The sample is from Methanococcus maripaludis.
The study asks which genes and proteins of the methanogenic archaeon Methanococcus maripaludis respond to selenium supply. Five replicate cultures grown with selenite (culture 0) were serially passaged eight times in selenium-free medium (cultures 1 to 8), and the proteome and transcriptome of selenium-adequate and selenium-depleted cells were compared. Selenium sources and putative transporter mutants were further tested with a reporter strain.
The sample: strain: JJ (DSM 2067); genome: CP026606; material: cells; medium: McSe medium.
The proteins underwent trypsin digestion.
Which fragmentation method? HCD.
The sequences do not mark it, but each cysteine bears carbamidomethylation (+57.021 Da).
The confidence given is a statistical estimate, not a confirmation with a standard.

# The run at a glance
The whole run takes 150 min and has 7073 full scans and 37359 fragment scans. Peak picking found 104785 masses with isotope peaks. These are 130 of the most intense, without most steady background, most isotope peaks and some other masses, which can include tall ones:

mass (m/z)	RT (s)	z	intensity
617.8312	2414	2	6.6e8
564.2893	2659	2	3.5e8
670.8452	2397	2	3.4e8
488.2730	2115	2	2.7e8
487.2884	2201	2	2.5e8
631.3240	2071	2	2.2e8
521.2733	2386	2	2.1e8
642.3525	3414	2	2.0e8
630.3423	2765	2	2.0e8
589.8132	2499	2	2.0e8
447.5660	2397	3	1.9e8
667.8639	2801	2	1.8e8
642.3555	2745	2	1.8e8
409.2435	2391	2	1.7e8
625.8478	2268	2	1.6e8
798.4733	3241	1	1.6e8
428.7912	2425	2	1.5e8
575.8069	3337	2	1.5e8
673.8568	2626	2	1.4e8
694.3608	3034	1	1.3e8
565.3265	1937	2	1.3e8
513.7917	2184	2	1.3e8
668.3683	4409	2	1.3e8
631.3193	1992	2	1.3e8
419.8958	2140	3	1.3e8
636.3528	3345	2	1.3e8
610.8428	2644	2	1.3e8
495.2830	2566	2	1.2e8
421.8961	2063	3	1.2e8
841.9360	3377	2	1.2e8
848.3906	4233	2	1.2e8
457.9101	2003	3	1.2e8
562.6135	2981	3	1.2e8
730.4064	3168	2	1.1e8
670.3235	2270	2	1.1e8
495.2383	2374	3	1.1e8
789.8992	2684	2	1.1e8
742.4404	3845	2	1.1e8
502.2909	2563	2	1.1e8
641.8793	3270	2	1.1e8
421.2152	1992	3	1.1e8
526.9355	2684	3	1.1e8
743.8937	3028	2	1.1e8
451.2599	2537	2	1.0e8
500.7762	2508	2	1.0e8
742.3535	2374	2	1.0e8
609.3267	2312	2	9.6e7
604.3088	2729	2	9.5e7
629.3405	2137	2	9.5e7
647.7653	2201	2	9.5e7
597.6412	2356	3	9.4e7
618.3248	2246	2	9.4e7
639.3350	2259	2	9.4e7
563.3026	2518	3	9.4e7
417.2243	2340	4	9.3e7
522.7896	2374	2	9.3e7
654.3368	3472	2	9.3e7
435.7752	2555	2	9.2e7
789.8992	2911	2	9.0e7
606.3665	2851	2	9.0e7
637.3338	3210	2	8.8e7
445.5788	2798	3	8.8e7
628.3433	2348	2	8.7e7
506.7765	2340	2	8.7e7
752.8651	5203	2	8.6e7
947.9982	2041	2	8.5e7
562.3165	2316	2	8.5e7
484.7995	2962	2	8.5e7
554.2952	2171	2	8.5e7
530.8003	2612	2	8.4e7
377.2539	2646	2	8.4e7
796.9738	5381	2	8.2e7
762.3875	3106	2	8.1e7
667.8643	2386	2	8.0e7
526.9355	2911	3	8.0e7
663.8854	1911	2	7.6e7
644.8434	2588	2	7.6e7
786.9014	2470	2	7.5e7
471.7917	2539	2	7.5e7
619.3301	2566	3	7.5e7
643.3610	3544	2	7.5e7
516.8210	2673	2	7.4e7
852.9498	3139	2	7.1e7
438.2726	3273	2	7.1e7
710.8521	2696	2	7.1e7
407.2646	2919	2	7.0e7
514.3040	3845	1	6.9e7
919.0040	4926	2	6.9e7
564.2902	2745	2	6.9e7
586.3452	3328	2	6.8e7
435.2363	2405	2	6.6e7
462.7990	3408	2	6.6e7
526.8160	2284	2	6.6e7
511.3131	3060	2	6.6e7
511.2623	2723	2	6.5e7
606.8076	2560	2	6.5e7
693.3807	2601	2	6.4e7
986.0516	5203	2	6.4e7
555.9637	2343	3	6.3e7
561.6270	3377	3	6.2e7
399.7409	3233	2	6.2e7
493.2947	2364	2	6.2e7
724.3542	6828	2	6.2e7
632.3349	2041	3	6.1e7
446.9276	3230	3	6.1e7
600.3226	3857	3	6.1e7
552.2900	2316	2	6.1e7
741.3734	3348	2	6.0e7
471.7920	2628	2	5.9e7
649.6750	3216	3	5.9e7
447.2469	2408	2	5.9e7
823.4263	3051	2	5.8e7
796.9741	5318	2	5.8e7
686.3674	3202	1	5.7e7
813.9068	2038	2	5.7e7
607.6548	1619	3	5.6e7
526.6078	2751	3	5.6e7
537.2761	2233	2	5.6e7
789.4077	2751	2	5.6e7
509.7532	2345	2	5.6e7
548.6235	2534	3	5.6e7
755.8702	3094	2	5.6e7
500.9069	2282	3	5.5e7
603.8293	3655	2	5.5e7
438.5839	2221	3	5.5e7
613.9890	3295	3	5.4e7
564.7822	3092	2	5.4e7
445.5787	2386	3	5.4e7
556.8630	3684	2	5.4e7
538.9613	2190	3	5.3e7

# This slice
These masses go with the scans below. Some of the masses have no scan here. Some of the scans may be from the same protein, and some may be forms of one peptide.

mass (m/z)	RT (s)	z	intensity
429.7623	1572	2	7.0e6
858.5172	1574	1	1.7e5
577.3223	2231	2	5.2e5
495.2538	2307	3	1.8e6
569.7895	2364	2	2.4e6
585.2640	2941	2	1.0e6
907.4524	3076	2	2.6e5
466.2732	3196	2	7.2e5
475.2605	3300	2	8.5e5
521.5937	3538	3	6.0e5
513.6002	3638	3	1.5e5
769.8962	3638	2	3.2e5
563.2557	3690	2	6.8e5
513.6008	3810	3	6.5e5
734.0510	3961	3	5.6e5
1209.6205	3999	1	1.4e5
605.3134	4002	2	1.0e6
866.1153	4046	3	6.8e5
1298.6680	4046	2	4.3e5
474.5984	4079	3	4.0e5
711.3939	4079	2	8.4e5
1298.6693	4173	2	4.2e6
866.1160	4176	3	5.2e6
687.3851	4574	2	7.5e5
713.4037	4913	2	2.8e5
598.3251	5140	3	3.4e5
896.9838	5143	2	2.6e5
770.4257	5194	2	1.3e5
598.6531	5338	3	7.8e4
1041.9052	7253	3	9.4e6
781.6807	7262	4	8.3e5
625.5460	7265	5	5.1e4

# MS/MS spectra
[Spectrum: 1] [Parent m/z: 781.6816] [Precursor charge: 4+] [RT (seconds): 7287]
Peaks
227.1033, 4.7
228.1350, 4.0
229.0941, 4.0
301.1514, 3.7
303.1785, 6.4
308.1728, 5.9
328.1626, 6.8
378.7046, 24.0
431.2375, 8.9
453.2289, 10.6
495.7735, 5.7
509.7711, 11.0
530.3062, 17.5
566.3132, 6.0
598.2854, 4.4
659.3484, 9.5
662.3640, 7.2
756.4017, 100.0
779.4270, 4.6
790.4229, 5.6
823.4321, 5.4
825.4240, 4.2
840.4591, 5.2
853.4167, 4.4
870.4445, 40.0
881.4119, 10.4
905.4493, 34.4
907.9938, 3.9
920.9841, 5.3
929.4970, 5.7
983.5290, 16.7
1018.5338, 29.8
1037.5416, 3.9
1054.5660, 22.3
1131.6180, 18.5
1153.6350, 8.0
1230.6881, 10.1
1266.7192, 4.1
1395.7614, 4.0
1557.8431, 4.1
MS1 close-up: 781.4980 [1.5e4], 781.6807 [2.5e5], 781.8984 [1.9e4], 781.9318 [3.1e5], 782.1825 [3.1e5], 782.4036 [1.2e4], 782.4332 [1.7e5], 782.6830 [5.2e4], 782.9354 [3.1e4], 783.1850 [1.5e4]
Shortlist: {"GLHPSGLQDILVNNVK[Carbamyl]ELVALNPEVQGAR": "90%"}
Fragment annotation: 227.10: internal-PE; 228.14: internal-LN; 229.09: internal-NN; 301.15: internal-K[Carbamyl]E; 303.18: y(3); 308.17: b(3); 328.16: internal-VNN; 378.70: y(7)²⁺; 431.24: y(4); 453.23: b(9)²⁺; 509.77: b(10)²⁺; 530.31: y(5); 566.31: b(11)²⁺; 598.29: internal-PSGLQD; 659.35: y(6); 662.36: b(7); 756.40: y(7); 779.43: b(15)²⁺; 790.42: b(8); 853.42: y(8)-NH3; 870.44: y(8); 905.45: b(9); 920.98: b(17)-NH3²⁺; 929.50: b(17)²⁺; 983.53: y(9); 1018.53: b(10); 1037.54: y(10)-NH3; 1054.57: y(10); 1131.62: b(11); 1153.64: y(11); 1230.69: b(12); 1266.72: y(12); 1395.76: y(13); 1557.84: b(15)

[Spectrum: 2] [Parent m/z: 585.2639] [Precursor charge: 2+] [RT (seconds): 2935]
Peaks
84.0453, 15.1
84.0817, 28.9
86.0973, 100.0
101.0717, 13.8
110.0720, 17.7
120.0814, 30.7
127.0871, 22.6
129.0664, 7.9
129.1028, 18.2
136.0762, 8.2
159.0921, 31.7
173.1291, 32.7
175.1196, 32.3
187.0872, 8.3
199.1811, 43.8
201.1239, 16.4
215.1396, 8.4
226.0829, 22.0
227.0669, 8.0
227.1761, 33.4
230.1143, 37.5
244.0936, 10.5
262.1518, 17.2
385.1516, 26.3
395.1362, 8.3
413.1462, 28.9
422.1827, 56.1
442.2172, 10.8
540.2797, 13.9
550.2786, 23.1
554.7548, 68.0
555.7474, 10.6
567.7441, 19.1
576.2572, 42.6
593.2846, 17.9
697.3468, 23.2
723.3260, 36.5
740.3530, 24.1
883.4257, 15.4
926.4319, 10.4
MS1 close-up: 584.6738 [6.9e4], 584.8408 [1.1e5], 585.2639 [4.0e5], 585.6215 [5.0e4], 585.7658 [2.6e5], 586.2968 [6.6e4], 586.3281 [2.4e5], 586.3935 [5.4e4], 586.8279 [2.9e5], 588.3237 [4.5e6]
Shortlist: {"QDWFK[Carbamyl]CSR": "90%"}
Fragment annotation: 84.05: Imm-Q-NH3; 101.07: a(1); 120.08: Imm-F; 159.09: Imm-W; 175.12: y(1); 226.08: b(2)-H2O; 227.07: b(2)-NH3; 244.09: b(2); 262.15: y(2); 413.15: b(3)-NH3; 422.18: y(3); 576.26: parent-H2O²⁺; 593.28: y(4); 723.33: y(5)-NH3; 740.35: y(5); 926.43: y(6)

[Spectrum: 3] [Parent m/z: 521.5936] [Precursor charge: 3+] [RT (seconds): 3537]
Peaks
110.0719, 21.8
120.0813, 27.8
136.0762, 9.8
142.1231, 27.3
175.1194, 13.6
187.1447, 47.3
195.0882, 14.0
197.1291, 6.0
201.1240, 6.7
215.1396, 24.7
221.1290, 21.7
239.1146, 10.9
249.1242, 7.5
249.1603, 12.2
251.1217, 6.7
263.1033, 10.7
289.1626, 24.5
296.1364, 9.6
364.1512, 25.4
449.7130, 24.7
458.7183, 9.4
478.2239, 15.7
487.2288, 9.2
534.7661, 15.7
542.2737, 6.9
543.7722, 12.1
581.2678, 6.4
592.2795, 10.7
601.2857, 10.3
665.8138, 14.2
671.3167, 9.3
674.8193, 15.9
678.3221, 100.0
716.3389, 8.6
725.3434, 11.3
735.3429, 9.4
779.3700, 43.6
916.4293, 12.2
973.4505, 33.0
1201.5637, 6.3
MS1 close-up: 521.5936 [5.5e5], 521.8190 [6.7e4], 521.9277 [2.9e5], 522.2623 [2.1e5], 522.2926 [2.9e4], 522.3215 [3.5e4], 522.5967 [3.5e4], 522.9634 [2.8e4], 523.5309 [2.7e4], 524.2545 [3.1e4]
Shortlist: {"ITFDIGHTPYENR": "99%"}
Fragment annotation: 110.07: Imm-H; 120.08: Imm-F; 136.08: Imm-Y; 175.12: y(1); 187.14: a(2); 195.09: internal-GH; 197.13: b(2)-H2O; 215.14: b(2); 221.13: internal-TF-CO; 239.11: internal-HT; 249.12: internal-TF; 263.10: internal-FD; 289.16: y(2); 296.14: internal-GHT; 364.15: internal-TFD; 449.71: y(7)-H2O²⁺; 458.72: y(7)²⁺; 478.22: y(8)-H2O²⁺; 487.23: y(8)²⁺; 534.77: y(9)-H2O²⁺; 543.77: y(9)²⁺; 581.27: y(4); 592.28: y(10)-H2O²⁺; 601.29: y(10)²⁺; 665.81: y(11)-H2O²⁺; 674.82: y(11)²⁺; 678.32: y(5); 716.34: y(12)-H2O²⁺; 725.34: y(12)²⁺; 779.37: y(6); 916.43: y(7); 973.45: y(8); 1201.56: y(10)

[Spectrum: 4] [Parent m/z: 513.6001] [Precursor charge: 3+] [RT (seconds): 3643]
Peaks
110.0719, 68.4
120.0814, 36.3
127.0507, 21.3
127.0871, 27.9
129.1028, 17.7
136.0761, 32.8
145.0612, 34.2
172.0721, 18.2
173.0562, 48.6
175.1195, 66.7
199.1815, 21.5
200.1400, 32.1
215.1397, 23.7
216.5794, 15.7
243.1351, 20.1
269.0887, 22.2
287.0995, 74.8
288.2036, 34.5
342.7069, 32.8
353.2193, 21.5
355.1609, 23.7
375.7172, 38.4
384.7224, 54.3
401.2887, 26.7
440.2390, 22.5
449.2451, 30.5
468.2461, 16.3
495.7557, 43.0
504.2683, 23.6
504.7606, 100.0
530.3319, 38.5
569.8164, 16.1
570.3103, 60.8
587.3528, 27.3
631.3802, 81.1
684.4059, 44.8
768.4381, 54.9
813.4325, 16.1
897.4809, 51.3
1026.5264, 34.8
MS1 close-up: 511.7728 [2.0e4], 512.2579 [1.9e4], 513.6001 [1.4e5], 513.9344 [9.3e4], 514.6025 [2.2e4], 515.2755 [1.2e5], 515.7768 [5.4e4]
Shortlist: {"N[Deamidated]GNIIEEHTEILR": "80%", "NGN[Deamidated]IIEEHTEILR": "20%"}
Positional isomers that this scan does not fully resolve.
Fragment annotation (best match): 110.07: Imm-H; 145.06: a(2); 172.07: internal-GN; 173.06: b(2); 175.12: y(1); 215.14: internal-IE-CO; 243.14: internal-IE; 269.09: b(3)-H2O; 287.10: b(3); 288.20: y(2); 375.72: y(6)-H2O²⁺; 384.72: y(6)²⁺; 401.29: y(3); 440.24: y(7)-H2O²⁺; 449.25: y(7)²⁺; 504.76: y(8)-H2O²⁺; 530.33: y(4); 570.31: y(9)²⁺; 631.38: y(5); 768.44: y(6); 897.48: y(7); 1026.53: y(8)

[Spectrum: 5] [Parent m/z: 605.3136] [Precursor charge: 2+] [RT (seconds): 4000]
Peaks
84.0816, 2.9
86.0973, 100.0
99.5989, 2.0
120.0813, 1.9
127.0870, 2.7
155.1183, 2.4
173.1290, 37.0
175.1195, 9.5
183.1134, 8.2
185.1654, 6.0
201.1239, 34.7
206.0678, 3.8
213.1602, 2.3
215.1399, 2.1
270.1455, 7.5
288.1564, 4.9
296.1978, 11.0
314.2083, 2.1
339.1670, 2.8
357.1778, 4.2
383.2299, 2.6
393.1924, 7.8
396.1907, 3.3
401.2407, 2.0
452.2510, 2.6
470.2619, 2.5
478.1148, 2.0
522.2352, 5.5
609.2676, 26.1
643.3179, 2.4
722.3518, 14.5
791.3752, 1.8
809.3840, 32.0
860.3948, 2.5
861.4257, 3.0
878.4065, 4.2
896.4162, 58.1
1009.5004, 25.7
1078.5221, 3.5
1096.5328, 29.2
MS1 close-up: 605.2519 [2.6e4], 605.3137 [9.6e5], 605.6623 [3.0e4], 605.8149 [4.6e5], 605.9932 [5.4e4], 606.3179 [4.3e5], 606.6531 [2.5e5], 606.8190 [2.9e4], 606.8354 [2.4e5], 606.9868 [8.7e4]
Shortlist: {"ISLSSLSESMR": "99%"}
Fragment annotation: 86.10: Imm-L/I; 173.13: a(2); 175.12: y(1); 183.11: b(2)-H2O; 201.12: b(2); 270.15: internal-SLS-H2O; 288.16: internal-SLS; 296.20: b(3)-H2O; 314.21: b(3); 383.23: b(4)-H2O; 393.19: y(3); 396.19: y(7)-H2O²⁺; 401.24: b(4); 470.26: b(5)-H2O; 522.24: y(4); 609.27: y(5); 722.35: y(6); 791.38: y(7)-H2O; 809.38: y(7); 878.41: y(8)-H2O; 896.42: y(8); 1009.50: y(9); 1078.52: y(10)-H2O; 1096.53: y(10)

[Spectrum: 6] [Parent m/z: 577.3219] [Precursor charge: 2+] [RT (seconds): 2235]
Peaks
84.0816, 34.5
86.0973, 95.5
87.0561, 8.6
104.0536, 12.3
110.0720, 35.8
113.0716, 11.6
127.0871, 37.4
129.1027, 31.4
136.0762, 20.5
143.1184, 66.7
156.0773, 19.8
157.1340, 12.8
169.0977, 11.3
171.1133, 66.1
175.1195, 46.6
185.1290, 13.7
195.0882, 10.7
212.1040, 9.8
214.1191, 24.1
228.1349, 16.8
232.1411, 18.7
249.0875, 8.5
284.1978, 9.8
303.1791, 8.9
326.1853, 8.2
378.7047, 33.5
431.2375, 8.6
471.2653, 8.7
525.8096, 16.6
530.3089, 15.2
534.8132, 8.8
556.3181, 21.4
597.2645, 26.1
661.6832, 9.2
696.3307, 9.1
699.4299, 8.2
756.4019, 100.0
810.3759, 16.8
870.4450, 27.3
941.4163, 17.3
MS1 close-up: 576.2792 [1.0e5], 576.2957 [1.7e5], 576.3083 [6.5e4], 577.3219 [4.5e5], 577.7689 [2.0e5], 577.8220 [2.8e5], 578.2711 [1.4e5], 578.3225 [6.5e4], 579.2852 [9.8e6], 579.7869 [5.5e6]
Relative to scan 1, the neutral mass is about 1970.07 Da lighter. Recurring here: scan 1's y(3), y(4), y(5), y(7), y(7)²⁺ and y(8).
Shortlist: {"VALNPEVQGAR": "99%"}
Fragment annotation: 86.10: Imm-L/I; 87.06: Imm-N; 143.12: a(2); 157.13: internal-AL-CO; 171.11: b(2); 175.12: y(1); 185.13: internal-AL; 212.10: internal-NP; 228.13: internal-LN; 284.20: b(3); 303.18: y(3); 378.70: y(7)²⁺; 431.24: y(4); 530.31: y(5); 756.40: y(7); 870.45: y(8)

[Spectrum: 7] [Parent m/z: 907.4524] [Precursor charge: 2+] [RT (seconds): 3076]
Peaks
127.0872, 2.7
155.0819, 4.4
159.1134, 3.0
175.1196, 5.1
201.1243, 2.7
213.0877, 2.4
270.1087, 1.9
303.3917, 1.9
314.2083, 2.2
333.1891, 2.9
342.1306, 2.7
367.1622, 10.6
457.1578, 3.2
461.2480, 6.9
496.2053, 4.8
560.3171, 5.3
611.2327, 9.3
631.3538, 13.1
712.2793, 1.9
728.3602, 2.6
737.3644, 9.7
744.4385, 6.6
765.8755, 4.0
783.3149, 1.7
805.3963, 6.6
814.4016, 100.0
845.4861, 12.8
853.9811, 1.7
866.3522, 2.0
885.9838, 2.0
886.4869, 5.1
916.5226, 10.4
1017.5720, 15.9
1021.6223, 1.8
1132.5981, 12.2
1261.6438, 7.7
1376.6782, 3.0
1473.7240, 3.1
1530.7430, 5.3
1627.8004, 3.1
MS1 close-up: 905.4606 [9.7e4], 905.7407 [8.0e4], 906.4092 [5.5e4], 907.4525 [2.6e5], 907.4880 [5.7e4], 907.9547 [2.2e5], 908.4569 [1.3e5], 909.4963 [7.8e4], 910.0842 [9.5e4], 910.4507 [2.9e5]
Shortlist: {"SVPGPDEDTATIAVQSAR": "99%"}
Fragment annotation: 127.09: internal-PG-CO; 155.08: internal-PG; 159.11: a(2); 175.12: y(1); 213.09: internal-PD; 270.11: internal-GPD; 333.19: y(3); 342.13: internal-PDE; 367.16: internal-PGPD; 457.16: internal-PDED; 461.25: y(4); 496.21: internal-PGPDE; 560.32: y(5); 611.23: internal-PGPDED; 631.35: y(6); 728.36: y(14)-H2O²⁺; 737.36: y(14)²⁺; 744.44: y(7); 765.88: y(15)²⁺; 805.40: y(16)-H2O²⁺; 814.40: y(16)²⁺; 845.49: y(8); 916.52: y(9); 1017.57: y(10); 1132.60: y(11); 1261.64: y(12); 1376.68: y(13); 1473.72: y(14); 1530.74: y(15); 1627.80: y(16)

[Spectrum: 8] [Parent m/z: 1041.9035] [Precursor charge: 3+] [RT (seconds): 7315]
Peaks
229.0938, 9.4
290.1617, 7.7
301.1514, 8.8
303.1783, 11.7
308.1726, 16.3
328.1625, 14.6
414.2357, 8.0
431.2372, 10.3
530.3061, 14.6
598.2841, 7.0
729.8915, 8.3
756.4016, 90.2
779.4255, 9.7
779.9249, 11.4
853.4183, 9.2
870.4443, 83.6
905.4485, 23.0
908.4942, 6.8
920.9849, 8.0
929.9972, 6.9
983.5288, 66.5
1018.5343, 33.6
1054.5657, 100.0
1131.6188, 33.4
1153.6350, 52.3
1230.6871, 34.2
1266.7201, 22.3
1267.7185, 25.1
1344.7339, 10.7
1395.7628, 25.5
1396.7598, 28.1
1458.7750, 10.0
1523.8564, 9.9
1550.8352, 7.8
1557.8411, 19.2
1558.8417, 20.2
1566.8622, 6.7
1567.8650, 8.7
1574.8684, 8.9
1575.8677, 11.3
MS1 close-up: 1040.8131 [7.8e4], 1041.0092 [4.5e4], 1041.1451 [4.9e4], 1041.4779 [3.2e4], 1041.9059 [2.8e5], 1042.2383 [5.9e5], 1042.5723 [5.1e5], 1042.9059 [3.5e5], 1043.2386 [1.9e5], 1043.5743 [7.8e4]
Shortlist: no reliable match

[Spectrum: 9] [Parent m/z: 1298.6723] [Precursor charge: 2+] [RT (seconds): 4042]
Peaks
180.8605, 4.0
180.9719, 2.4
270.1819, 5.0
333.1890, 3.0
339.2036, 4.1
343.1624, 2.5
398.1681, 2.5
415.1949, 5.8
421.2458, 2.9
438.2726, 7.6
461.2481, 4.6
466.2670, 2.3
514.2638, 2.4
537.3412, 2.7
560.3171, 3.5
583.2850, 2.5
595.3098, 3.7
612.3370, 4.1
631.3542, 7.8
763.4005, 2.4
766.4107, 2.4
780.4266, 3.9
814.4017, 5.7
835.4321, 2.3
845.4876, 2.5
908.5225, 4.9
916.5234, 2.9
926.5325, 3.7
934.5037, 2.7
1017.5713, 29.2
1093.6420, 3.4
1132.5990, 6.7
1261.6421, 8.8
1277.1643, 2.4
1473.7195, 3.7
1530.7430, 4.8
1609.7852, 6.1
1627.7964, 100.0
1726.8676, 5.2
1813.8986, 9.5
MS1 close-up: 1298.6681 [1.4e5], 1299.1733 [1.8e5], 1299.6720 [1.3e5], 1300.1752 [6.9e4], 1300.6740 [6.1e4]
Compared with scan 7, this peptide measures about 782.44 Da heavier. The peaks in common include scan 7's y(9), y(10), y(11), y(12), y(14), y(15), y(16) and y(16)²⁺.
Shortlist: {"GLVVNEK[Carbamyl]SVPGPDEDTATIAVQSAR": "90%"}
Fragment annotation: 270.18: b(3); 333.19: y(3); 343.16: internal-VNE; 415.19: internal-NEK[Carbamyl]; 461.25: y(4); 466.27: b(5)-NH3; 514.26: internal-VNEK[Carbamyl]; 560.32: y(5); 595.31: b(6)-NH3; 612.34: b(6); 631.35: y(6); 766.41: b(7)-NH3; 814.40: y(16)²⁺; 845.49: y(8); 916.52: y(9); 1017.57: y(10); 1132.60: y(11); 1261.64: y(12); 1473.72: y(14); 1530.74: y(15); 1609.79: y(16)-H2O; 1627.80: y(16); 1726.87: y(17); 1813.90: y(18)

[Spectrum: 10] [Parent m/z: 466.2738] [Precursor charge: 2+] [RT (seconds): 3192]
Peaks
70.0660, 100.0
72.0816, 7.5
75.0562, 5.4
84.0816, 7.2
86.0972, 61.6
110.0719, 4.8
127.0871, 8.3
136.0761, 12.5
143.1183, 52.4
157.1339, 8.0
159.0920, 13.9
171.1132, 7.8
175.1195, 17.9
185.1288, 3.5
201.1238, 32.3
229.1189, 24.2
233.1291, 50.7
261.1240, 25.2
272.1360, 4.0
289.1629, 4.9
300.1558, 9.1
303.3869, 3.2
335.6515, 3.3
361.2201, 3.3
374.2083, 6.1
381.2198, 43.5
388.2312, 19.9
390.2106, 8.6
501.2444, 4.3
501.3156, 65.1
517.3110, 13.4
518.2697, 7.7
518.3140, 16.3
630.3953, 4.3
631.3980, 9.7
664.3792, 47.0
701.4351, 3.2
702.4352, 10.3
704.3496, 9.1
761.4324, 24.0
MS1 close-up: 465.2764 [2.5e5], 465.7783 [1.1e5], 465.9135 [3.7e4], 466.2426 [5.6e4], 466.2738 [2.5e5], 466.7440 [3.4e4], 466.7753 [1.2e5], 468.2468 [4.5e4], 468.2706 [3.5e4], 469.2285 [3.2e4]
Shortlist: {"GIPYLVNR": "98%"}
Fragment annotation: 70.07: Imm-P; 72.08: Imm-V; 86.10: Imm-L/I; 136.08: Imm-Y; 143.12: a(2); 171.11: b(2); 175.12: y(1); 233.13: internal-PY-CO; 261.12: internal-PY; 272.14: y(2)-NH3; 289.16: y(2); 374.21: internal-IPY; 381.22: y(6)²⁺; 388.23: y(3); 501.32: y(4); 664.38: y(5); 761.43: y(6)
Probably co-isolated: DLALGVVSR, 2+, precursor 465.28. Ions: 229.12: b(2); 300.16: b(3); 361.22: y(3); 517.31: y(5); 630.40: y(6); 701.44: y(7)

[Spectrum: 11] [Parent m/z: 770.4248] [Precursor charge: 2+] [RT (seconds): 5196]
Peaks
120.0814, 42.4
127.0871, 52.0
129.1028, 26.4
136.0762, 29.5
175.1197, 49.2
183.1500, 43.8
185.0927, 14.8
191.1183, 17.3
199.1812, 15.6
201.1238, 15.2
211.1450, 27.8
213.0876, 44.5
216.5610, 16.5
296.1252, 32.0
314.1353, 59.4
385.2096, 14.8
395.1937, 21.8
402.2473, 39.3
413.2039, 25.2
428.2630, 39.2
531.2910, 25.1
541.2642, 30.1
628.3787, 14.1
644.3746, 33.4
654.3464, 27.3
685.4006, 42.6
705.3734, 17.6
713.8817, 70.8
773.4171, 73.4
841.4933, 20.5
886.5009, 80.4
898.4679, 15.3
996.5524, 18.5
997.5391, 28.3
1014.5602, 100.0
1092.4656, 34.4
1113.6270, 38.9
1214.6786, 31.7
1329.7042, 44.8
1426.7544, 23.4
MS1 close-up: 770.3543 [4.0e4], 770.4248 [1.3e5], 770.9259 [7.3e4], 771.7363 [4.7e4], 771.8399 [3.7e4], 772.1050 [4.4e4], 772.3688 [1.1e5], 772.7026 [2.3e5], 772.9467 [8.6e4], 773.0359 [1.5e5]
Shortlist: {"IPDTVQIEIELRN": "99%"}
Fragment annotation: 183.15: a(2); 185.09: internal-PD-CO; 201.12: internal-TV; 211.15: b(2); 213.09: internal-PD; 296.13: internal-PDT-H2O; 314.14: internal-PDT; 402.25: y(3); 413.20: internal-PDTV; 531.29: y(4); 541.26: internal-PDTVQ; 644.37: y(5); 654.35: b(6); 705.37: y(12)-NH3²⁺; 713.88: y(12)²⁺; 773.42: y(6); 886.50: y(7); 996.55: y(8)-H2O; 997.54: y(8)-NH3; 1014.56: y(8); 1113.63: y(9); 1214.68: y(10); 1329.70: y(11); 1426.75: y(12)

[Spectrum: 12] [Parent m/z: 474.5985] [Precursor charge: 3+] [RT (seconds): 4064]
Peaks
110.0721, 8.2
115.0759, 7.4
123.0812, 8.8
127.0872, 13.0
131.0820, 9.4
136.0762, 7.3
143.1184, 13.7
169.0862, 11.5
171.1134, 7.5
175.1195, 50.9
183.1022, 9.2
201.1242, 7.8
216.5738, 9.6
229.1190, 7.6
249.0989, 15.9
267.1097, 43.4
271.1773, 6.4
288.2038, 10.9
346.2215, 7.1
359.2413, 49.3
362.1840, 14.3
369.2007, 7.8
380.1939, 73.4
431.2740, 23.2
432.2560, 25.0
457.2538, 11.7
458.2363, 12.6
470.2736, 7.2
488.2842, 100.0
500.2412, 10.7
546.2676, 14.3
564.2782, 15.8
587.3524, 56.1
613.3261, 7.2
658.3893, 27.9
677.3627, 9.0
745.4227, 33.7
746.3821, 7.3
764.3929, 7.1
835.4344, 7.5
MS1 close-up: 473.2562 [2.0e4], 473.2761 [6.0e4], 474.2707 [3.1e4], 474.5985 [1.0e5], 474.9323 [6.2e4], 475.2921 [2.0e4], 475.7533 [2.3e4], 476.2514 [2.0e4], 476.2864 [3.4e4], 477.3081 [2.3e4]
Shortlist: {"EHIPSLSAVEALR": "99%"}
Fragment annotation: 110.07: Imm-H; 143.12: internal-AV-CO; 171.11: internal-AV; 175.12: y(1); 201.12: internal-SL; 229.12: internal-VE; 249.10: b(2)-H2O; 267.11: b(2); 271.18: y(2)-NH3; 288.20: y(2); 359.24: y(3); 362.18: b(3)-H2O; 380.19: b(3); 470.27: y(4)-H2O; 488.28: y(4); 546.27: b(5)-H2O; 564.28: b(5); 587.35: y(5); 658.39: y(6); 677.36: b(6); 745.42: y(7); 746.38: b(7)-H2O; 764.39: b(7); 835.43: b(8)

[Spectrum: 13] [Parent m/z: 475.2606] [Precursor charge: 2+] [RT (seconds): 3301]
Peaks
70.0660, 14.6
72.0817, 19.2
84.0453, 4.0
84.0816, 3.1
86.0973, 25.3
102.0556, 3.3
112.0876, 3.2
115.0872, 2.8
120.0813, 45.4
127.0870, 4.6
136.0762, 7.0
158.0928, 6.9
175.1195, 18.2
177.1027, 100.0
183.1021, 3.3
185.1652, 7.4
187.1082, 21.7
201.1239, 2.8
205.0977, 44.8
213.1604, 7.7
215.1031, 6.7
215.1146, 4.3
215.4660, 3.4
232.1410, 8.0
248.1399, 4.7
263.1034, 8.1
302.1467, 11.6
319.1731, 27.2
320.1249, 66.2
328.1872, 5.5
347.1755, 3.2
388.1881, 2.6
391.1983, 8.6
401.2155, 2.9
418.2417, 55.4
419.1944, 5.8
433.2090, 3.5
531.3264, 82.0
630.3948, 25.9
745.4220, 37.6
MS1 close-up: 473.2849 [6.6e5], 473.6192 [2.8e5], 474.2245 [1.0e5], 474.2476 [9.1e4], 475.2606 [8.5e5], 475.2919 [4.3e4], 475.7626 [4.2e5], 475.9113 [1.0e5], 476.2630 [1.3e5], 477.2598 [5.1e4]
Shortlist: {"GFDVLVSGR": "99%"}
Fragment annotation: 72.08: Imm-V; 86.10: Imm-L/I; 112.09: Imm-R-NH3; 120.08: Imm-F; 158.09: y(1)-NH3; 175.12: y(1); 177.10: a(2); 185.17: internal-VL-CO; 187.11: internal-VS; 205.10: b(2); 213.16: internal-VL; 215.10: internal-DV; 215.11: y(2)-NH3; 232.14: y(2); 263.10: internal-FD; 302.15: y(3)-NH3; 319.17: y(3); 320.12: b(3); 328.19: internal-DVL; 391.20: a(4); 401.22: y(4)-NH3; 418.24: y(4); 419.19: b(4); 531.33: y(5); 630.39: y(6); 745.42: y(7)

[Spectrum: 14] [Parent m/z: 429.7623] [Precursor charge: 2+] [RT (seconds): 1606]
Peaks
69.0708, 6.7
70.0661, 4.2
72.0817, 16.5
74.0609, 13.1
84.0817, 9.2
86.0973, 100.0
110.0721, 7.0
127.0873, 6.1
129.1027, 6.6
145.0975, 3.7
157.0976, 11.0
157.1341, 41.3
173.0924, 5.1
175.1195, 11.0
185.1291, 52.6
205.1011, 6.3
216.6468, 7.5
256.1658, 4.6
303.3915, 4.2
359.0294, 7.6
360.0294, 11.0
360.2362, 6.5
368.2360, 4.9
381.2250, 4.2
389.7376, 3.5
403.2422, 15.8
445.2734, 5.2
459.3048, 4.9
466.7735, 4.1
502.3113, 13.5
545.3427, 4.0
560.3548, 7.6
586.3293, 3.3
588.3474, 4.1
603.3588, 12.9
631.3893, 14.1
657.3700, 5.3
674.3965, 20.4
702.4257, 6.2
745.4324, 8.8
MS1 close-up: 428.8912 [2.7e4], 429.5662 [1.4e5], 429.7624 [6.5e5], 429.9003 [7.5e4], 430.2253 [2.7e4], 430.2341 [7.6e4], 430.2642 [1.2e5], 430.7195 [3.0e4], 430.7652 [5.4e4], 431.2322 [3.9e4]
Shortlist: {"IAATVGK[Carbamyl]R": "90%"}
Fragment annotation: 72.08: Imm-V; 74.06: Imm-T; 86.10: Imm-L/I; 129.10: internal-VG-CO; 145.10: internal-AT-CO; 157.10: internal-VG; 157.13: a(2); 173.09: internal-AT; 175.12: y(1); 185.13: b(2); 256.17: b(3); 403.24: y(3); 502.31: y(4); 586.33: y(5)-NH3; 603.36: y(5); 657.37: y(6)-NH3; 674.40: y(6); 745.43: y(7)

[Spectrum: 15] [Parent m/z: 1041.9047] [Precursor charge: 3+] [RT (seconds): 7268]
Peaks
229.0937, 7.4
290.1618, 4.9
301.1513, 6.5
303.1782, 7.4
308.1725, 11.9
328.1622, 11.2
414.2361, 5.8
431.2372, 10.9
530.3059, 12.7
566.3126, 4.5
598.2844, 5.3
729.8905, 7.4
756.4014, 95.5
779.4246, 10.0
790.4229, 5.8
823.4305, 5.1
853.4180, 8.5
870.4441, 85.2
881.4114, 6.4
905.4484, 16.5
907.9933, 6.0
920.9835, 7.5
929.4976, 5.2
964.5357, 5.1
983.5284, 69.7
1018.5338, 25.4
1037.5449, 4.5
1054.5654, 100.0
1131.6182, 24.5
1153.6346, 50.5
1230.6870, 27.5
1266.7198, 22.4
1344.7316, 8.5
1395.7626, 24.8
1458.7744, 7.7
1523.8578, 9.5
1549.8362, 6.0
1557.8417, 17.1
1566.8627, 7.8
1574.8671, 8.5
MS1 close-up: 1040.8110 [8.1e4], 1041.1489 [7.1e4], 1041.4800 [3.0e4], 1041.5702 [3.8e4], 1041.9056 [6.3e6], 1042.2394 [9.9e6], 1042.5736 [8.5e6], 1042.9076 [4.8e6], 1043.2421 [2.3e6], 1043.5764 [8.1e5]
The same neutral mass as scan 1, at another charge and at about the same time. Recurring here: scan 1's y(5), y(7), y(8), y(9), y(10), y(11), y(12) and y(13).
Shortlist: {"GLHPSGLQDILVNNVK[Carbamyl]ELVALNPEVQGAR": "90%"}
Fragment annotation: 229.09: internal-NN; 290.16: b(3)-H2O; 301.15: internal-K[Carbamyl]E; 303.18: y(3); 308.17: b(3); 328.16: internal-VNN; 414.24: internal-K[Carbamyl]EL; 431.24: y(4); 530.31: y(5); 566.31: b(11)²⁺; 598.28: internal-PSGLQD; 729.89: b(14)²⁺; 756.40: y(7); 779.42: b(15)²⁺; 790.42: b(8); 853.42: y(8)-NH3; 870.44: y(8); 905.45: b(9); 920.98: b(17)-NH3²⁺; 929.50: b(17)²⁺; 983.53: y(9); 1018.53: b(10); 1037.54: y(10)-NH3; 1054.57: y(10); 1131.62: b(11); 1153.63: y(11); 1230.69: b(12); 1266.72: y(12); 1344.73: b(13); 1395.76: y(13); 1458.77: b(14); 1549.84: y(14)-NH3; 1557.84: b(15); 1566.86: y(14)

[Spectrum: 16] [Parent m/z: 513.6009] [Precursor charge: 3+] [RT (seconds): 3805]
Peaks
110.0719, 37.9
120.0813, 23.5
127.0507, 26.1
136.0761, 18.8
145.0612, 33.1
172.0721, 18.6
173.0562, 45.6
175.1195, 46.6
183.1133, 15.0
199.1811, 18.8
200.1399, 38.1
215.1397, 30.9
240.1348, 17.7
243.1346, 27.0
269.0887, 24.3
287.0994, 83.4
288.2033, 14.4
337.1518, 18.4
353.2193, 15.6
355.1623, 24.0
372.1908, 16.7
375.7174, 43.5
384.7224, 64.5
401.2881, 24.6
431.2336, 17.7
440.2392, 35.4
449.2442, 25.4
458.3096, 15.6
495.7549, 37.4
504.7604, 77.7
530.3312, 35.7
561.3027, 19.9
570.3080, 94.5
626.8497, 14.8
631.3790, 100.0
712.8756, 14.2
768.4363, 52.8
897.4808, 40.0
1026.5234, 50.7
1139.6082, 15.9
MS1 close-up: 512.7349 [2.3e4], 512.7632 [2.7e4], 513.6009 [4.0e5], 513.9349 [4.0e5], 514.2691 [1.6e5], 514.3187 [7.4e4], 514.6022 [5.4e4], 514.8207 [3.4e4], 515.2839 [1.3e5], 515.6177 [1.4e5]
Shortlist: {"NGN[Deamidated]IIEEHTEILR": "75%", "N[Deamidated]GNIIEEHTEILR": "20%"}
Positional isomers that this scan does not fully resolve.
Fragment annotation (best match): 110.07: Imm-H; 145.06: internal-GN[Deamidated]-CO; 172.07: b(2); 173.06: internal-GN[Deamidated]; 175.12: y(1); 215.14: internal-IE-CO; 243.13: internal-IE; 269.09: b(3)-H2O; 287.10: b(3); 288.20: y(2); 375.72: y(6)-H2O²⁺; 384.72: y(6)²⁺; 401.29: y(3); 440.24: y(7)-H2O²⁺; 449.24: y(7)²⁺; 504.76: y(8)-H2O²⁺; 530.33: y(4); 561.30: y(9)-H2O²⁺; 570.31: y(9)²⁺; 626.85: y(10)²⁺; 631.38: y(5); 712.88: y(12)²⁺; 768.44: y(6); 897.48: y(7); 1026.52: y(8); 1139.61: y(9)

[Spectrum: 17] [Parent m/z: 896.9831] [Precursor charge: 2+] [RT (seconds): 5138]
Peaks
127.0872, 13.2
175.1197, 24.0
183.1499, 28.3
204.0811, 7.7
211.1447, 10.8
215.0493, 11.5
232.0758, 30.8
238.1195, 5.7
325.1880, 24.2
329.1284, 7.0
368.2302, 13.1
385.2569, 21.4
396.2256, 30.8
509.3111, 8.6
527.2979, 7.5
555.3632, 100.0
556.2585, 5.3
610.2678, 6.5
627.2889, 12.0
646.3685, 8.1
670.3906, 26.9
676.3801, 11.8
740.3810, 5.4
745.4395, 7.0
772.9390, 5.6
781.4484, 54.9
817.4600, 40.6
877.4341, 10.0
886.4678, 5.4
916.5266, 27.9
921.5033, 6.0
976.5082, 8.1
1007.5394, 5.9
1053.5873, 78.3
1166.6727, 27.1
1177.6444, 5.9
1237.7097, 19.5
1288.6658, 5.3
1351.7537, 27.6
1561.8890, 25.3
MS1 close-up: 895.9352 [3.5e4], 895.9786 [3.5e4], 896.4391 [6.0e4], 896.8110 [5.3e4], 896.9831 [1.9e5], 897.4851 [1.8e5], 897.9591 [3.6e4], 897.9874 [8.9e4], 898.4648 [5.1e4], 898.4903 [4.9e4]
Shortlist: {"ACPINAIHVFDGIPIR": "99%"}
Fragment annotation: 175.12: y(1); 183.15: internal-PI-CO; 204.08: a(2); 211.14: internal-PI; 232.08: b(2); 325.19: internal-PIN; 329.13: b(3); 368.23: y(3)-NH3; 385.26: y(3); 396.23: internal-PINA; 509.31: internal-PINAI; 527.30: y(9)²⁺; 555.36: y(5); 556.26: b(5); 610.27: b(6)-NH3; 627.29: b(6); 646.37: internal-PINAIH; 670.39: y(6); 676.38: y(12)²⁺; 740.38: b(7); 772.94: y(14)-NH3²⁺; 781.45: y(14)²⁺; 817.46: y(7); 877.43: b(8); 916.53: y(8); 976.51: b(9); 1053.59: y(9); 1166.67: y(10); 1237.71: y(11); 1351.75: y(12); 1561.89: y(14)

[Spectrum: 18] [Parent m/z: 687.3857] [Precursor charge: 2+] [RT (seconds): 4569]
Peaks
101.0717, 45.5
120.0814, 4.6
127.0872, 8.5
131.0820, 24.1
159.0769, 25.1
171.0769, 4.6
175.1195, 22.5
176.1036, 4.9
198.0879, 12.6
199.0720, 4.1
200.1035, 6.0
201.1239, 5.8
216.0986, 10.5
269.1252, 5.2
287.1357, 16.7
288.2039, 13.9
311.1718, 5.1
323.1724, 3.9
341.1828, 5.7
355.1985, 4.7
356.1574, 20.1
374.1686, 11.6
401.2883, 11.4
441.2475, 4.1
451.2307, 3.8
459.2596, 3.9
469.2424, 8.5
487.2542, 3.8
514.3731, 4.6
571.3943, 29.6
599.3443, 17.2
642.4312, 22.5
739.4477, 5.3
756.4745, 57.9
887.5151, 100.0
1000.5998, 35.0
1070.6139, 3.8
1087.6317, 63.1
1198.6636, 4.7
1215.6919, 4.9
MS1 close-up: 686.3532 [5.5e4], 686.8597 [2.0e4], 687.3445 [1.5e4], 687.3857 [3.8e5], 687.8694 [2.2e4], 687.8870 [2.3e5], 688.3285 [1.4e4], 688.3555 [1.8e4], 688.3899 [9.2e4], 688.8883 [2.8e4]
Shortlist: {"SAQSLMNAGLILR": "50%", "SAQSLMNAGIIIR": "50%"}
I/L variants: identical fragment masses.
Fragment annotation (best match): 101.07: Imm-Q; 131.08: a(2); 159.08: b(2); 175.12: y(1); 198.09: internal-QS-H2O; 200.10: internal-AQ; 201.12: internal-SL; 216.10: internal-QS; 269.13: b(3)-H2O; 287.14: b(3); 288.20: y(2); 356.16: b(4)-H2O; 374.17: b(4); 401.29: y(3); 459.26: a(5); 469.24: b(5)-H2O; 487.25: b(5); 514.37: y(4); 571.39: y(5); 599.34: y(11)-H2O²⁺; 642.43: y(6); 739.45: y(7)-NH3; 756.47: y(7); 887.52: y(8); 1000.60: y(9); 1070.61: y(10)-NH3; 1087.63: y(10); 1198.66: y(11)-NH3; 1215.69: y(11)

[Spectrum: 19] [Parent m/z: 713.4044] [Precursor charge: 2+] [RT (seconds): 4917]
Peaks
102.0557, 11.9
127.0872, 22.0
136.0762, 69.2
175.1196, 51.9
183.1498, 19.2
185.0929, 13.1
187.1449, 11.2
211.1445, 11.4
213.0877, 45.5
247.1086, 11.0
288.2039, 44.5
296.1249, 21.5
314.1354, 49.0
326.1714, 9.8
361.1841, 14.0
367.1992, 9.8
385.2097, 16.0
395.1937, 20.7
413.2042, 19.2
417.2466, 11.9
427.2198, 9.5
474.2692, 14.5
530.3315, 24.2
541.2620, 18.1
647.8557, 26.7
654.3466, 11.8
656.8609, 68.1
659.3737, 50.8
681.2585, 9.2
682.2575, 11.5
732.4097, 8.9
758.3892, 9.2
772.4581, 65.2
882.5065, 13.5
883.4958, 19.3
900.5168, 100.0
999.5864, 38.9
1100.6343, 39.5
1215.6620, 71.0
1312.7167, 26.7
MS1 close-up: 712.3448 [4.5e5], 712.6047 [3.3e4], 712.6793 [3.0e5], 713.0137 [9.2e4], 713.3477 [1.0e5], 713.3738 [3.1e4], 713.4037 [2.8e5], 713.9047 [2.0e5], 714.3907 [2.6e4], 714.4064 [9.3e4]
Against scan 11, this peptide measures about 114.04 Da lighter. Shared peaks include that scan's b(2) and b(6). Shifted by that mass: that scan's y(3) to 288.20 (y(2) here), y(4) to 417.25 (y(3) here), y(5) to 530.33 (y(4) here), y(6) to 659.37 (y(5) here), y(7) to 772.46 (y(6) here).
Shortlist: {"IPDTVQIEIELR": "99%"}
Fragment annotation: 102.06: Imm-E; 175.12: y(1); 183.15: a(2); 185.09: internal-PD-CO; 211.14: b(2); 213.09: internal-PD; 288.20: y(2); 296.12: internal-PDT-H2O; 314.14: internal-PDT; 326.17: b(3); 413.20: internal-PDTV; 417.25: y(3); 427.22: b(4); 530.33: y(4); 541.26: internal-PDTVQ; 647.86: y(11)-H2O²⁺; 654.35: b(6); 656.86: y(11)²⁺; 659.37: y(5); 772.46: y(6); 882.51: y(7)-H2O; 883.50: y(7)-NH3; 900.52: y(7); 999.59: y(8); 1100.63: y(9); 1215.66: y(10); 1312.72: y(11)

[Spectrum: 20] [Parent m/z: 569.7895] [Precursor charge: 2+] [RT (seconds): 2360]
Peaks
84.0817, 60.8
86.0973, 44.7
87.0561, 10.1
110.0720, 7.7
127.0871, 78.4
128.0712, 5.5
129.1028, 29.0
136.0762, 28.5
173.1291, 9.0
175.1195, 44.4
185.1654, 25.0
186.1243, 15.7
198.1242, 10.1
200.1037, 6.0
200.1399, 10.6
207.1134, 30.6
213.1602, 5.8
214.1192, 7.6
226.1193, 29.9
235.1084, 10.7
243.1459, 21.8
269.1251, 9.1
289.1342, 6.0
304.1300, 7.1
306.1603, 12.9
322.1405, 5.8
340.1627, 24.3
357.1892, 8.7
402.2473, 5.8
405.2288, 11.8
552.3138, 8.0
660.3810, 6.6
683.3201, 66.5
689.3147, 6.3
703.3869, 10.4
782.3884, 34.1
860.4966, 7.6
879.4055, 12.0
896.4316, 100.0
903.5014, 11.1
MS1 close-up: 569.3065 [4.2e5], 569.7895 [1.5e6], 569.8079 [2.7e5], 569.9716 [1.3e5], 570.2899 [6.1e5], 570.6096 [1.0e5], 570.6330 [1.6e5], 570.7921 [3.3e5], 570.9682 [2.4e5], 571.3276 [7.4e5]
Shortlist: {"AK[Carbamyl]NVDYVMR": "75%", "[Carbamyl]-AKNVDYVMR": "15%"}
Positional isomers that this scan does not fully resolve.
Fragment annotation (best match): 87.06: Imm-N; 136.08: Imm-Y; 175.12: y(1); 186.12: internal-NV-CO; 214.12: internal-NV; 226.12: b(2)-NH3; 243.15: b(2); 289.13: y(2)-NH3; 306.16: y(2); 340.16: b(3)-NH3; 357.19: b(3); 405.23: y(3); 683.32: y(5); 782.39: y(6); 879.41: y(7)-NH3; 896.43: y(7)

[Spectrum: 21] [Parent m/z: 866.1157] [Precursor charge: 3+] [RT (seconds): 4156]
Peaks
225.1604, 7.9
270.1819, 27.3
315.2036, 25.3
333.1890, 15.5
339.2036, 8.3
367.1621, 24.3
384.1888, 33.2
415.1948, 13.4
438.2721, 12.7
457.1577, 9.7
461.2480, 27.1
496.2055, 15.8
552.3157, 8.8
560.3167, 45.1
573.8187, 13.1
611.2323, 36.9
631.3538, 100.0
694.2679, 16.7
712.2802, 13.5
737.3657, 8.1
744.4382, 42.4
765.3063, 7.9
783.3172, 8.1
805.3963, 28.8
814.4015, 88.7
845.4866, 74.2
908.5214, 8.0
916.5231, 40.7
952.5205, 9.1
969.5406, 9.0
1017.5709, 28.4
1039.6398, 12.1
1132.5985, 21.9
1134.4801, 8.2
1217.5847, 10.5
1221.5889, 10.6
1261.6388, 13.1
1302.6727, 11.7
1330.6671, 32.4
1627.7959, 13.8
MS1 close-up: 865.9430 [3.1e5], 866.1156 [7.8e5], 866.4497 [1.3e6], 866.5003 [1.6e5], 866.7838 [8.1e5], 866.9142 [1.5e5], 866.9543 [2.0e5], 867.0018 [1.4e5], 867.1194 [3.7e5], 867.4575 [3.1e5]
Same neutral mass as scan 9, at another charge, but 2 min later. Recurring here: that scan's y(6), y(8), y(9), y(10), y(11), y(12), y(16) and y(16)²⁺.
Shortlist: {"GLVVNEK[Carbamyl]SVPGPDEDTATIAVQSAR": "90%"}
Fragment annotation: 270.18: b(3); 333.19: y(3); 367.16: internal-PGPD; 415.19: internal-NEK[Carbamyl]; 457.16: internal-PDED; 461.25: y(4); 496.21: internal-PGPDE; 560.32: y(5); 611.23: internal-PGPDED; 631.35: y(6); 737.37: y(14)²⁺; 744.44: y(7); 805.40: y(16)-H2O²⁺; 814.40: y(16)²⁺; 845.49: y(8); 916.52: y(9); 952.52: b(9)-NH3; 969.54: b(9); 1017.57: y(10); 1132.60: y(11); 1261.64: y(12); 1627.80: y(16)

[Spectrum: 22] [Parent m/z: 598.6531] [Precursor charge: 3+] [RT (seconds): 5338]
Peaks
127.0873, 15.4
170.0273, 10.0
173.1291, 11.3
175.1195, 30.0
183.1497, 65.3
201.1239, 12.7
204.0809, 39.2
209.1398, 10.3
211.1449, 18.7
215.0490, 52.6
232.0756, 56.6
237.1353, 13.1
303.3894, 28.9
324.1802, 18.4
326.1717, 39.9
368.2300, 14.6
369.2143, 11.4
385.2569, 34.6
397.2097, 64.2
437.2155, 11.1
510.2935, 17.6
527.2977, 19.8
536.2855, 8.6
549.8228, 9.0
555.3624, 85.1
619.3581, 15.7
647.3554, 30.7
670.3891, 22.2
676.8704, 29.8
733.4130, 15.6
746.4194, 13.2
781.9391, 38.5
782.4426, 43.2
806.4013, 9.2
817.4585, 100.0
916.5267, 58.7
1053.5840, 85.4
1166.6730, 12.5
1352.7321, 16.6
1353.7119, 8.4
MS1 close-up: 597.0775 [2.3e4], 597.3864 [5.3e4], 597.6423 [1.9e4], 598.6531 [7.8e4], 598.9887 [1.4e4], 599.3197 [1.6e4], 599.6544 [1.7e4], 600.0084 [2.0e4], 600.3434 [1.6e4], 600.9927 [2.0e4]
Against scan 17, this peptide measures about 0.99 Da heavier. Shared peaks include scan 17's y(3), y(5), y(6), y(7), y(8), y(9), y(9)²⁺ and y(10). Moved by the same mass, divided by the ion's charge: that scan's y(12) to 1352.73, y(12)²⁺ to 676.87, y(14)²⁺ to 781.94.
Shortlist: {"ACPIN[Deamidated]AIHVFDGIPIR": "99%"}
Fragment annotation: 175.12: y(1); 183.15: internal-PI-CO; 204.08: a(2); 209.14: internal-HV-CO; 211.14: internal-PI; 232.08: b(2); 237.14: internal-HV; 326.17: internal-PIN[Deamidated]; 368.23: y(3)-NH3; 385.26: y(3); 397.21: internal-PIN[Deamidated]A; 437.22: internal-N[Deamidated]AIH; 510.29: internal-PIN[Deamidated]AI; 527.30: y(9)²⁺; 555.36: y(5); 619.36: y(11)²⁺; 647.36: internal-PIN[Deamidated]AIH; 670.39: y(6); 676.87: y(12)²⁺; 733.41: y(13)²⁺; 781.94: y(14)²⁺; 782.44: y(14)²⁺+i; 817.46: y(7); 916.53: y(8); 1053.58: y(9); 1166.67: y(10); 1352.73: y(12)

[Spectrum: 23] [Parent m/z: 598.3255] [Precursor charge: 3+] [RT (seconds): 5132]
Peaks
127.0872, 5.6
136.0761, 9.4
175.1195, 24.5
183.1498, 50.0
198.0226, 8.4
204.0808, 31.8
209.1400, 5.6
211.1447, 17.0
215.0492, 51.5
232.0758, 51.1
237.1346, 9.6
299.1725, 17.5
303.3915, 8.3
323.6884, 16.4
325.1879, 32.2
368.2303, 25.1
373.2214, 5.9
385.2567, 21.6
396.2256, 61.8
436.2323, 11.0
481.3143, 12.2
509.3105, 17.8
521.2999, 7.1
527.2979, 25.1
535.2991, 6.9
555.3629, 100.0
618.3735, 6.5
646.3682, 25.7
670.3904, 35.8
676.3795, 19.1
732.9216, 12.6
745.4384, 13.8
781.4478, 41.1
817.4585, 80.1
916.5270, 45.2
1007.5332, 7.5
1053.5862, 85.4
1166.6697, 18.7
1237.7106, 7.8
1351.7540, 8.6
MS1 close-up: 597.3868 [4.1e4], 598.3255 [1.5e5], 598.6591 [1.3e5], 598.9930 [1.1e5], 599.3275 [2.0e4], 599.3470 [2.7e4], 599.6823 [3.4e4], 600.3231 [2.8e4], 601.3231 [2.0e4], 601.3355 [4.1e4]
The same neutral mass as scan 17, at another charge and at about the same time. Shared peaks include that scan's y(8), y(9), y(9)²⁺, y(10), y(11), y(12), y(12)²⁺ and y(14)²⁺.
Shortlist: {"ACPINAIHVFDGIPIR": "99%"}
Fragment annotation: 175.12: y(1); 183.15: internal-PI-CO; 204.08: a(2); 209.14: internal-HV-CO; 211.14: internal-PI; 232.08: b(2); 237.13: internal-HV; 299.17: internal-INA; 325.19: internal-PIN; 368.23: y(3)-NH3; 385.26: y(3); 396.23: internal-PINA; 436.23: internal-NAIH; 481.31: y(4)-NH3; 509.31: internal-PINAI; 521.30: y(14)³⁺; 527.30: y(9)²⁺; 555.36: y(5); 646.37: internal-PINAIH; 670.39: y(6); 676.38: y(12)²⁺; 732.92: y(13)²⁺; 781.45: y(14)²⁺; 817.46: y(7); 916.53: y(8); 1053.59: y(9); 1166.67: y(10); 1237.71: y(11); 1351.75: y(12)

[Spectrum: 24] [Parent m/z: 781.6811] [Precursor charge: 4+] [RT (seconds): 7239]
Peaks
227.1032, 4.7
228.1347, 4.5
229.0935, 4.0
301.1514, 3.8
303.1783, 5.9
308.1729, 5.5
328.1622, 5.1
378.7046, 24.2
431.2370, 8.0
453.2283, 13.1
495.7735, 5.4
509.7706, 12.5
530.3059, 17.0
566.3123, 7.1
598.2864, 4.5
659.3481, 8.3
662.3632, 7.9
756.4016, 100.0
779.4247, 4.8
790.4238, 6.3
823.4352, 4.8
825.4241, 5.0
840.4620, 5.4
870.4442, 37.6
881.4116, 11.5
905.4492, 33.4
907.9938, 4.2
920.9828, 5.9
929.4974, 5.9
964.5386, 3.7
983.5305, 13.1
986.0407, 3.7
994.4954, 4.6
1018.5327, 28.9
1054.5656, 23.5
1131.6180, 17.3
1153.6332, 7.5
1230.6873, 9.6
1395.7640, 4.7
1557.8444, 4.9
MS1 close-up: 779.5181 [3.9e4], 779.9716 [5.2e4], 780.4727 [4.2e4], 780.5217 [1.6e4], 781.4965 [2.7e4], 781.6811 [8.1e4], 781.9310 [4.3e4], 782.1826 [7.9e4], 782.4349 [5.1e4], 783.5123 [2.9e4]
The same precursor as scan 1. The peaks in common include scan 1's y(6), y(7), y(7)²⁺, y(8), y(9), y(10), y(11) and y(13).
Shortlist: {"GLHPSGLQDILVNNVK[Carbamyl]ELVALNPEVQGAR": "90%"}
Fragment annotation: 227.10: internal-PE; 228.13: internal-LN; 229.09: internal-NN; 301.15: internal-K[Carbamyl]E; 303.18: y(3); 308.17: b(3); 328.16: internal-VNN; 378.70: y(7)²⁺; 431.24: y(4); 453.23: b(9)²⁺; 509.77: b(10)²⁺; 530.31: y(5); 566.31: b(11)²⁺; 598.29: internal-PSGLQD; 659.35: y(6); 662.36: b(7); 756.40: y(7); 779.42: b(15)²⁺; 790.42: b(8); 870.44: y(8); 905.45: b(9); 920.98: b(17)-NH3²⁺; 929.50: b(17)²⁺; 983.53: y(9); 986.04: b(18)²⁺; 1018.53: b(10); 1054.57: y(10); 1131.62: b(11); 1153.63: y(11); 1230.69: b(12); 1395.76: y(13); 1557.84: b(15)

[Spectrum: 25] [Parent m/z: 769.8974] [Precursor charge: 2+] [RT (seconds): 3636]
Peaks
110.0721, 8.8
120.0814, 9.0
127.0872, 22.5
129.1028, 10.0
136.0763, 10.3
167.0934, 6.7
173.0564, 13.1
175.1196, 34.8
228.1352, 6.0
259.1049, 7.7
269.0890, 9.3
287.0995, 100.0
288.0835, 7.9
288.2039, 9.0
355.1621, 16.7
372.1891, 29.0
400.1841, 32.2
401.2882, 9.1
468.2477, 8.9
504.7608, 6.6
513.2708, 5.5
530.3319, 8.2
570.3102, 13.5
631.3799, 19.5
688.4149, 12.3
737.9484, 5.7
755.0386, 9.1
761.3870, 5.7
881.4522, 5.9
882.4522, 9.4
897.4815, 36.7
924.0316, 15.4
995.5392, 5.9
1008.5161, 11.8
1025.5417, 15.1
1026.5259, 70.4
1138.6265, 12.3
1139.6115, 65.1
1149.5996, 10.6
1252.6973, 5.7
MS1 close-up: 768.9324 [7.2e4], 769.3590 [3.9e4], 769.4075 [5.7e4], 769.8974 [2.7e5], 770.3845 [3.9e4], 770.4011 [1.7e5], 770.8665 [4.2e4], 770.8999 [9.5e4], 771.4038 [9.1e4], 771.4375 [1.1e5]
Shortlist: {"N[Deamidated]GNIIEEHTEILR": "98%"}
Fragment annotation: 110.07: Imm-H; 173.06: b(2); 175.12: y(1); 228.14: internal-NI; 259.10: a(3); 269.09: b(3)-H2O; 287.10: b(3); 288.20: y(2); 372.19: a(4); 400.18: b(4); 401.29: y(3); 504.76: y(8)-H2O²⁺; 513.27: b(5); 530.33: y(4); 570.31: y(9)²⁺; 631.38: y(5); 761.39: parent-NH3²⁺; 897.48: y(7); 1008.52: y(8)-H2O; 1026.53: y(8); 1139.61: y(9); 1252.70: y(10)

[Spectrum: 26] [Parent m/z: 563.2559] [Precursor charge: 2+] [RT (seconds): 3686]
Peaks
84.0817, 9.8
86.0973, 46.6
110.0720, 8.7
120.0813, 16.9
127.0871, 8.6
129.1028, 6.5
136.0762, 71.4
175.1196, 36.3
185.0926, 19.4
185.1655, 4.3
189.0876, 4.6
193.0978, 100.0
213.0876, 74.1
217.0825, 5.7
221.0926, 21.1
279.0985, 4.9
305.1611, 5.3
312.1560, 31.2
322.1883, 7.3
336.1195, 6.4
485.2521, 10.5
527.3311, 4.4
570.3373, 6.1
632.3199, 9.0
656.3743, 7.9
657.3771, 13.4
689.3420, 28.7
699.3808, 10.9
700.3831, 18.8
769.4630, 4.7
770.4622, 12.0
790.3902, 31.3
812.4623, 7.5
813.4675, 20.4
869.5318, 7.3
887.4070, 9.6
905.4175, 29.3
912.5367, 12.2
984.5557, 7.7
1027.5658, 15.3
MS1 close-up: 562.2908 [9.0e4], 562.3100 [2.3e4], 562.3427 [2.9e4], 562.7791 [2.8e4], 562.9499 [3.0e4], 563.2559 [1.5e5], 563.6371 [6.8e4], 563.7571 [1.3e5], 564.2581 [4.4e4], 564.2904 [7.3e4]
Shortlist: {"GYDTGFYFR": "99%"}
Fragment annotation: 120.08: Imm-F; 136.08: Imm-Y; 175.12: y(1); 189.09: internal-DT-CO; 193.10: a(2); 217.08: internal-DT; 221.09: b(2); 279.10: internal-YD; 305.16: y(2)-NH3; 322.19: y(2); 336.12: b(3); 485.25: y(3); 632.32: y(4); 689.34: y(5); 790.39: y(6); 887.41: y(7)-H2O; 905.42: y(7)

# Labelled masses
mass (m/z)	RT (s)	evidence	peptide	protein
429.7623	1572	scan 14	IAATVGK[Carbamyl]R	rpl32e
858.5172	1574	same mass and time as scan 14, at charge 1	IAATVGK[Carbamyl]R	rpl32e
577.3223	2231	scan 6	VALNPEVQGAR	rpl32e
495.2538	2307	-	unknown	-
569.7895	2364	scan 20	AK[Carbamyl]NVDYVMR (site uncertain)	Putative protease (A0A8T4H3E5)
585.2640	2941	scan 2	QDWFK[Carbamyl]CSR	rpl32e
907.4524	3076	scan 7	SVPGPDEDTATIAVQSAR	MMP1211
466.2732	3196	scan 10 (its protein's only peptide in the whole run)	GIPYLVNR	MMP1471 (rests on one peptide)
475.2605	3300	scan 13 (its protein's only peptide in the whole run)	GFDVLVSGR	Prephenate dehydrogenase (A0A7J9P9H7) (rests on one peptide)
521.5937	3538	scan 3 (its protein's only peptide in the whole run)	ITFDIGHTPYENR	Xylose isomerase-like TIM barrel (A0A2L1CAX8) (rests on one peptide)
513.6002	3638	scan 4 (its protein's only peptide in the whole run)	N[Deamidated]GNIIEEHTEILR (site uncertain)	S-layer protein (TIGR01564 family) (A0A2L1C8X5) (rests on one peptide)
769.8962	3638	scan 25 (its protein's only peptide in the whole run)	N[Deamidated]GNIIEEHTEILR	S-layer protein (TIGR01564 family) (A0A2L1C8X5) (rests on one peptide)
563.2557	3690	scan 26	GYDTGFYFR	Putative protease (A0A8T4H3E5)
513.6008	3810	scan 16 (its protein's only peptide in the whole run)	NGN[Deamidated]IIEEHTEILR (site uncertain)	S-layer protein (TIGR01564 family) (A0A2L1C8X5) (rests on one peptide)
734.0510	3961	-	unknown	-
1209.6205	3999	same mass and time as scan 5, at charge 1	ISLSSLSESMR	AAA-like domain protein (A0A2L1C9C5)
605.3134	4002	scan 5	ISLSSLSESMR	AAA-like domain protein (A0A2L1C9C5)
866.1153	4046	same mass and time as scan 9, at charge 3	GLVVNEK[Carbamyl]SVPGPDEDTATIAVQSAR	MMP1211
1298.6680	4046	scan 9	GLVVNEK[Carbamyl]SVPGPDEDTATIAVQSAR	MMP1211
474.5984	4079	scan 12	EHIPSLSAVEALR	AAA-like domain protein (A0A2L1C9C5)
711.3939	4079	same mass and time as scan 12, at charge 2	EHIPSLSAVEALR	AAA-like domain protein (A0A2L1C9C5)
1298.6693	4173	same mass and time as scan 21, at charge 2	GLVVNEK[Carbamyl]SVPGPDEDTATIAVQSAR	MMP1211
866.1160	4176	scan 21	GLVVNEK[Carbamyl]SVPGPDEDTATIAVQSAR	MMP1211
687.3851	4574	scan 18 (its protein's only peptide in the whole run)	SAQSLMNAGLILR (I or L uncertain)	Putative transcriptional regulator (A0A7J9S1Q9) (rests on one peptide)
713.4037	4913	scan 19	IPDTVQIEIELR	rps10
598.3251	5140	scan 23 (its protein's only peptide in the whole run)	ACPINAIHVFDGIPIR	Ferredoxin (A0A7J9NYC0) (rests on one peptide)
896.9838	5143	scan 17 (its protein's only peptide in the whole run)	ACPINAIHVFDGIPIR	Ferredoxin (A0A7J9NYC0) (rests on one peptide)
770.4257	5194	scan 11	IPDTVQIEIELRN	rps10
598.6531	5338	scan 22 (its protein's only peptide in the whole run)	ACPIN[Deamidated]AIHVFDGIPIR	Ferredoxin (A0A7J9NYC0) (rests on one peptide)
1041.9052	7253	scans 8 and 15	GLHPSGLQDILVNNVK[Carbamyl]ELVALNPEVQGAR	rpl32e
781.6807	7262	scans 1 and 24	GLHPSGLQDILVNNVK[Carbamyl]ELVALNPEVQGAR	rpl32e
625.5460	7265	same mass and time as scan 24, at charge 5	GLHPSGLQDILVNNVK[Carbamyl]ELVALNPEVQGAR	rpl32e

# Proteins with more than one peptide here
- Scans 1, 2, 6, 14, 15 and 24: 4 peptides of Large ribosomal subunit protein eL32 (rpl32e, Q6LXD6). These scans cover residues 24-31 and 69-105 of its 135 residues.
- Scans 5 and 12: 2 peptides of AAA-like domain protein (MMJJ_05300, A0A2L1C9C5). These scans cover residues 440-450 and 494-506 of its 627 residues.
- Scans 7, 9 and 21: 2 peptides of Hydroxymethylglutaryl-CoA synthase (MMP1211, Q6LXY3). These scans cover residues 37-61 of its 349 residues.
- Scans 11 and 19: 2 peptides of Small ribosomal subunit protein uS10 (rps10, Q6LXI0). These scans cover residues 90-102 of its 102 residues.
- Scans 20 and 26: 2 peptides of Putative protease (HNP85_000317, A0A8T4H3E5). These scans cover residues 248-256 and 291-299 of its 403 residues.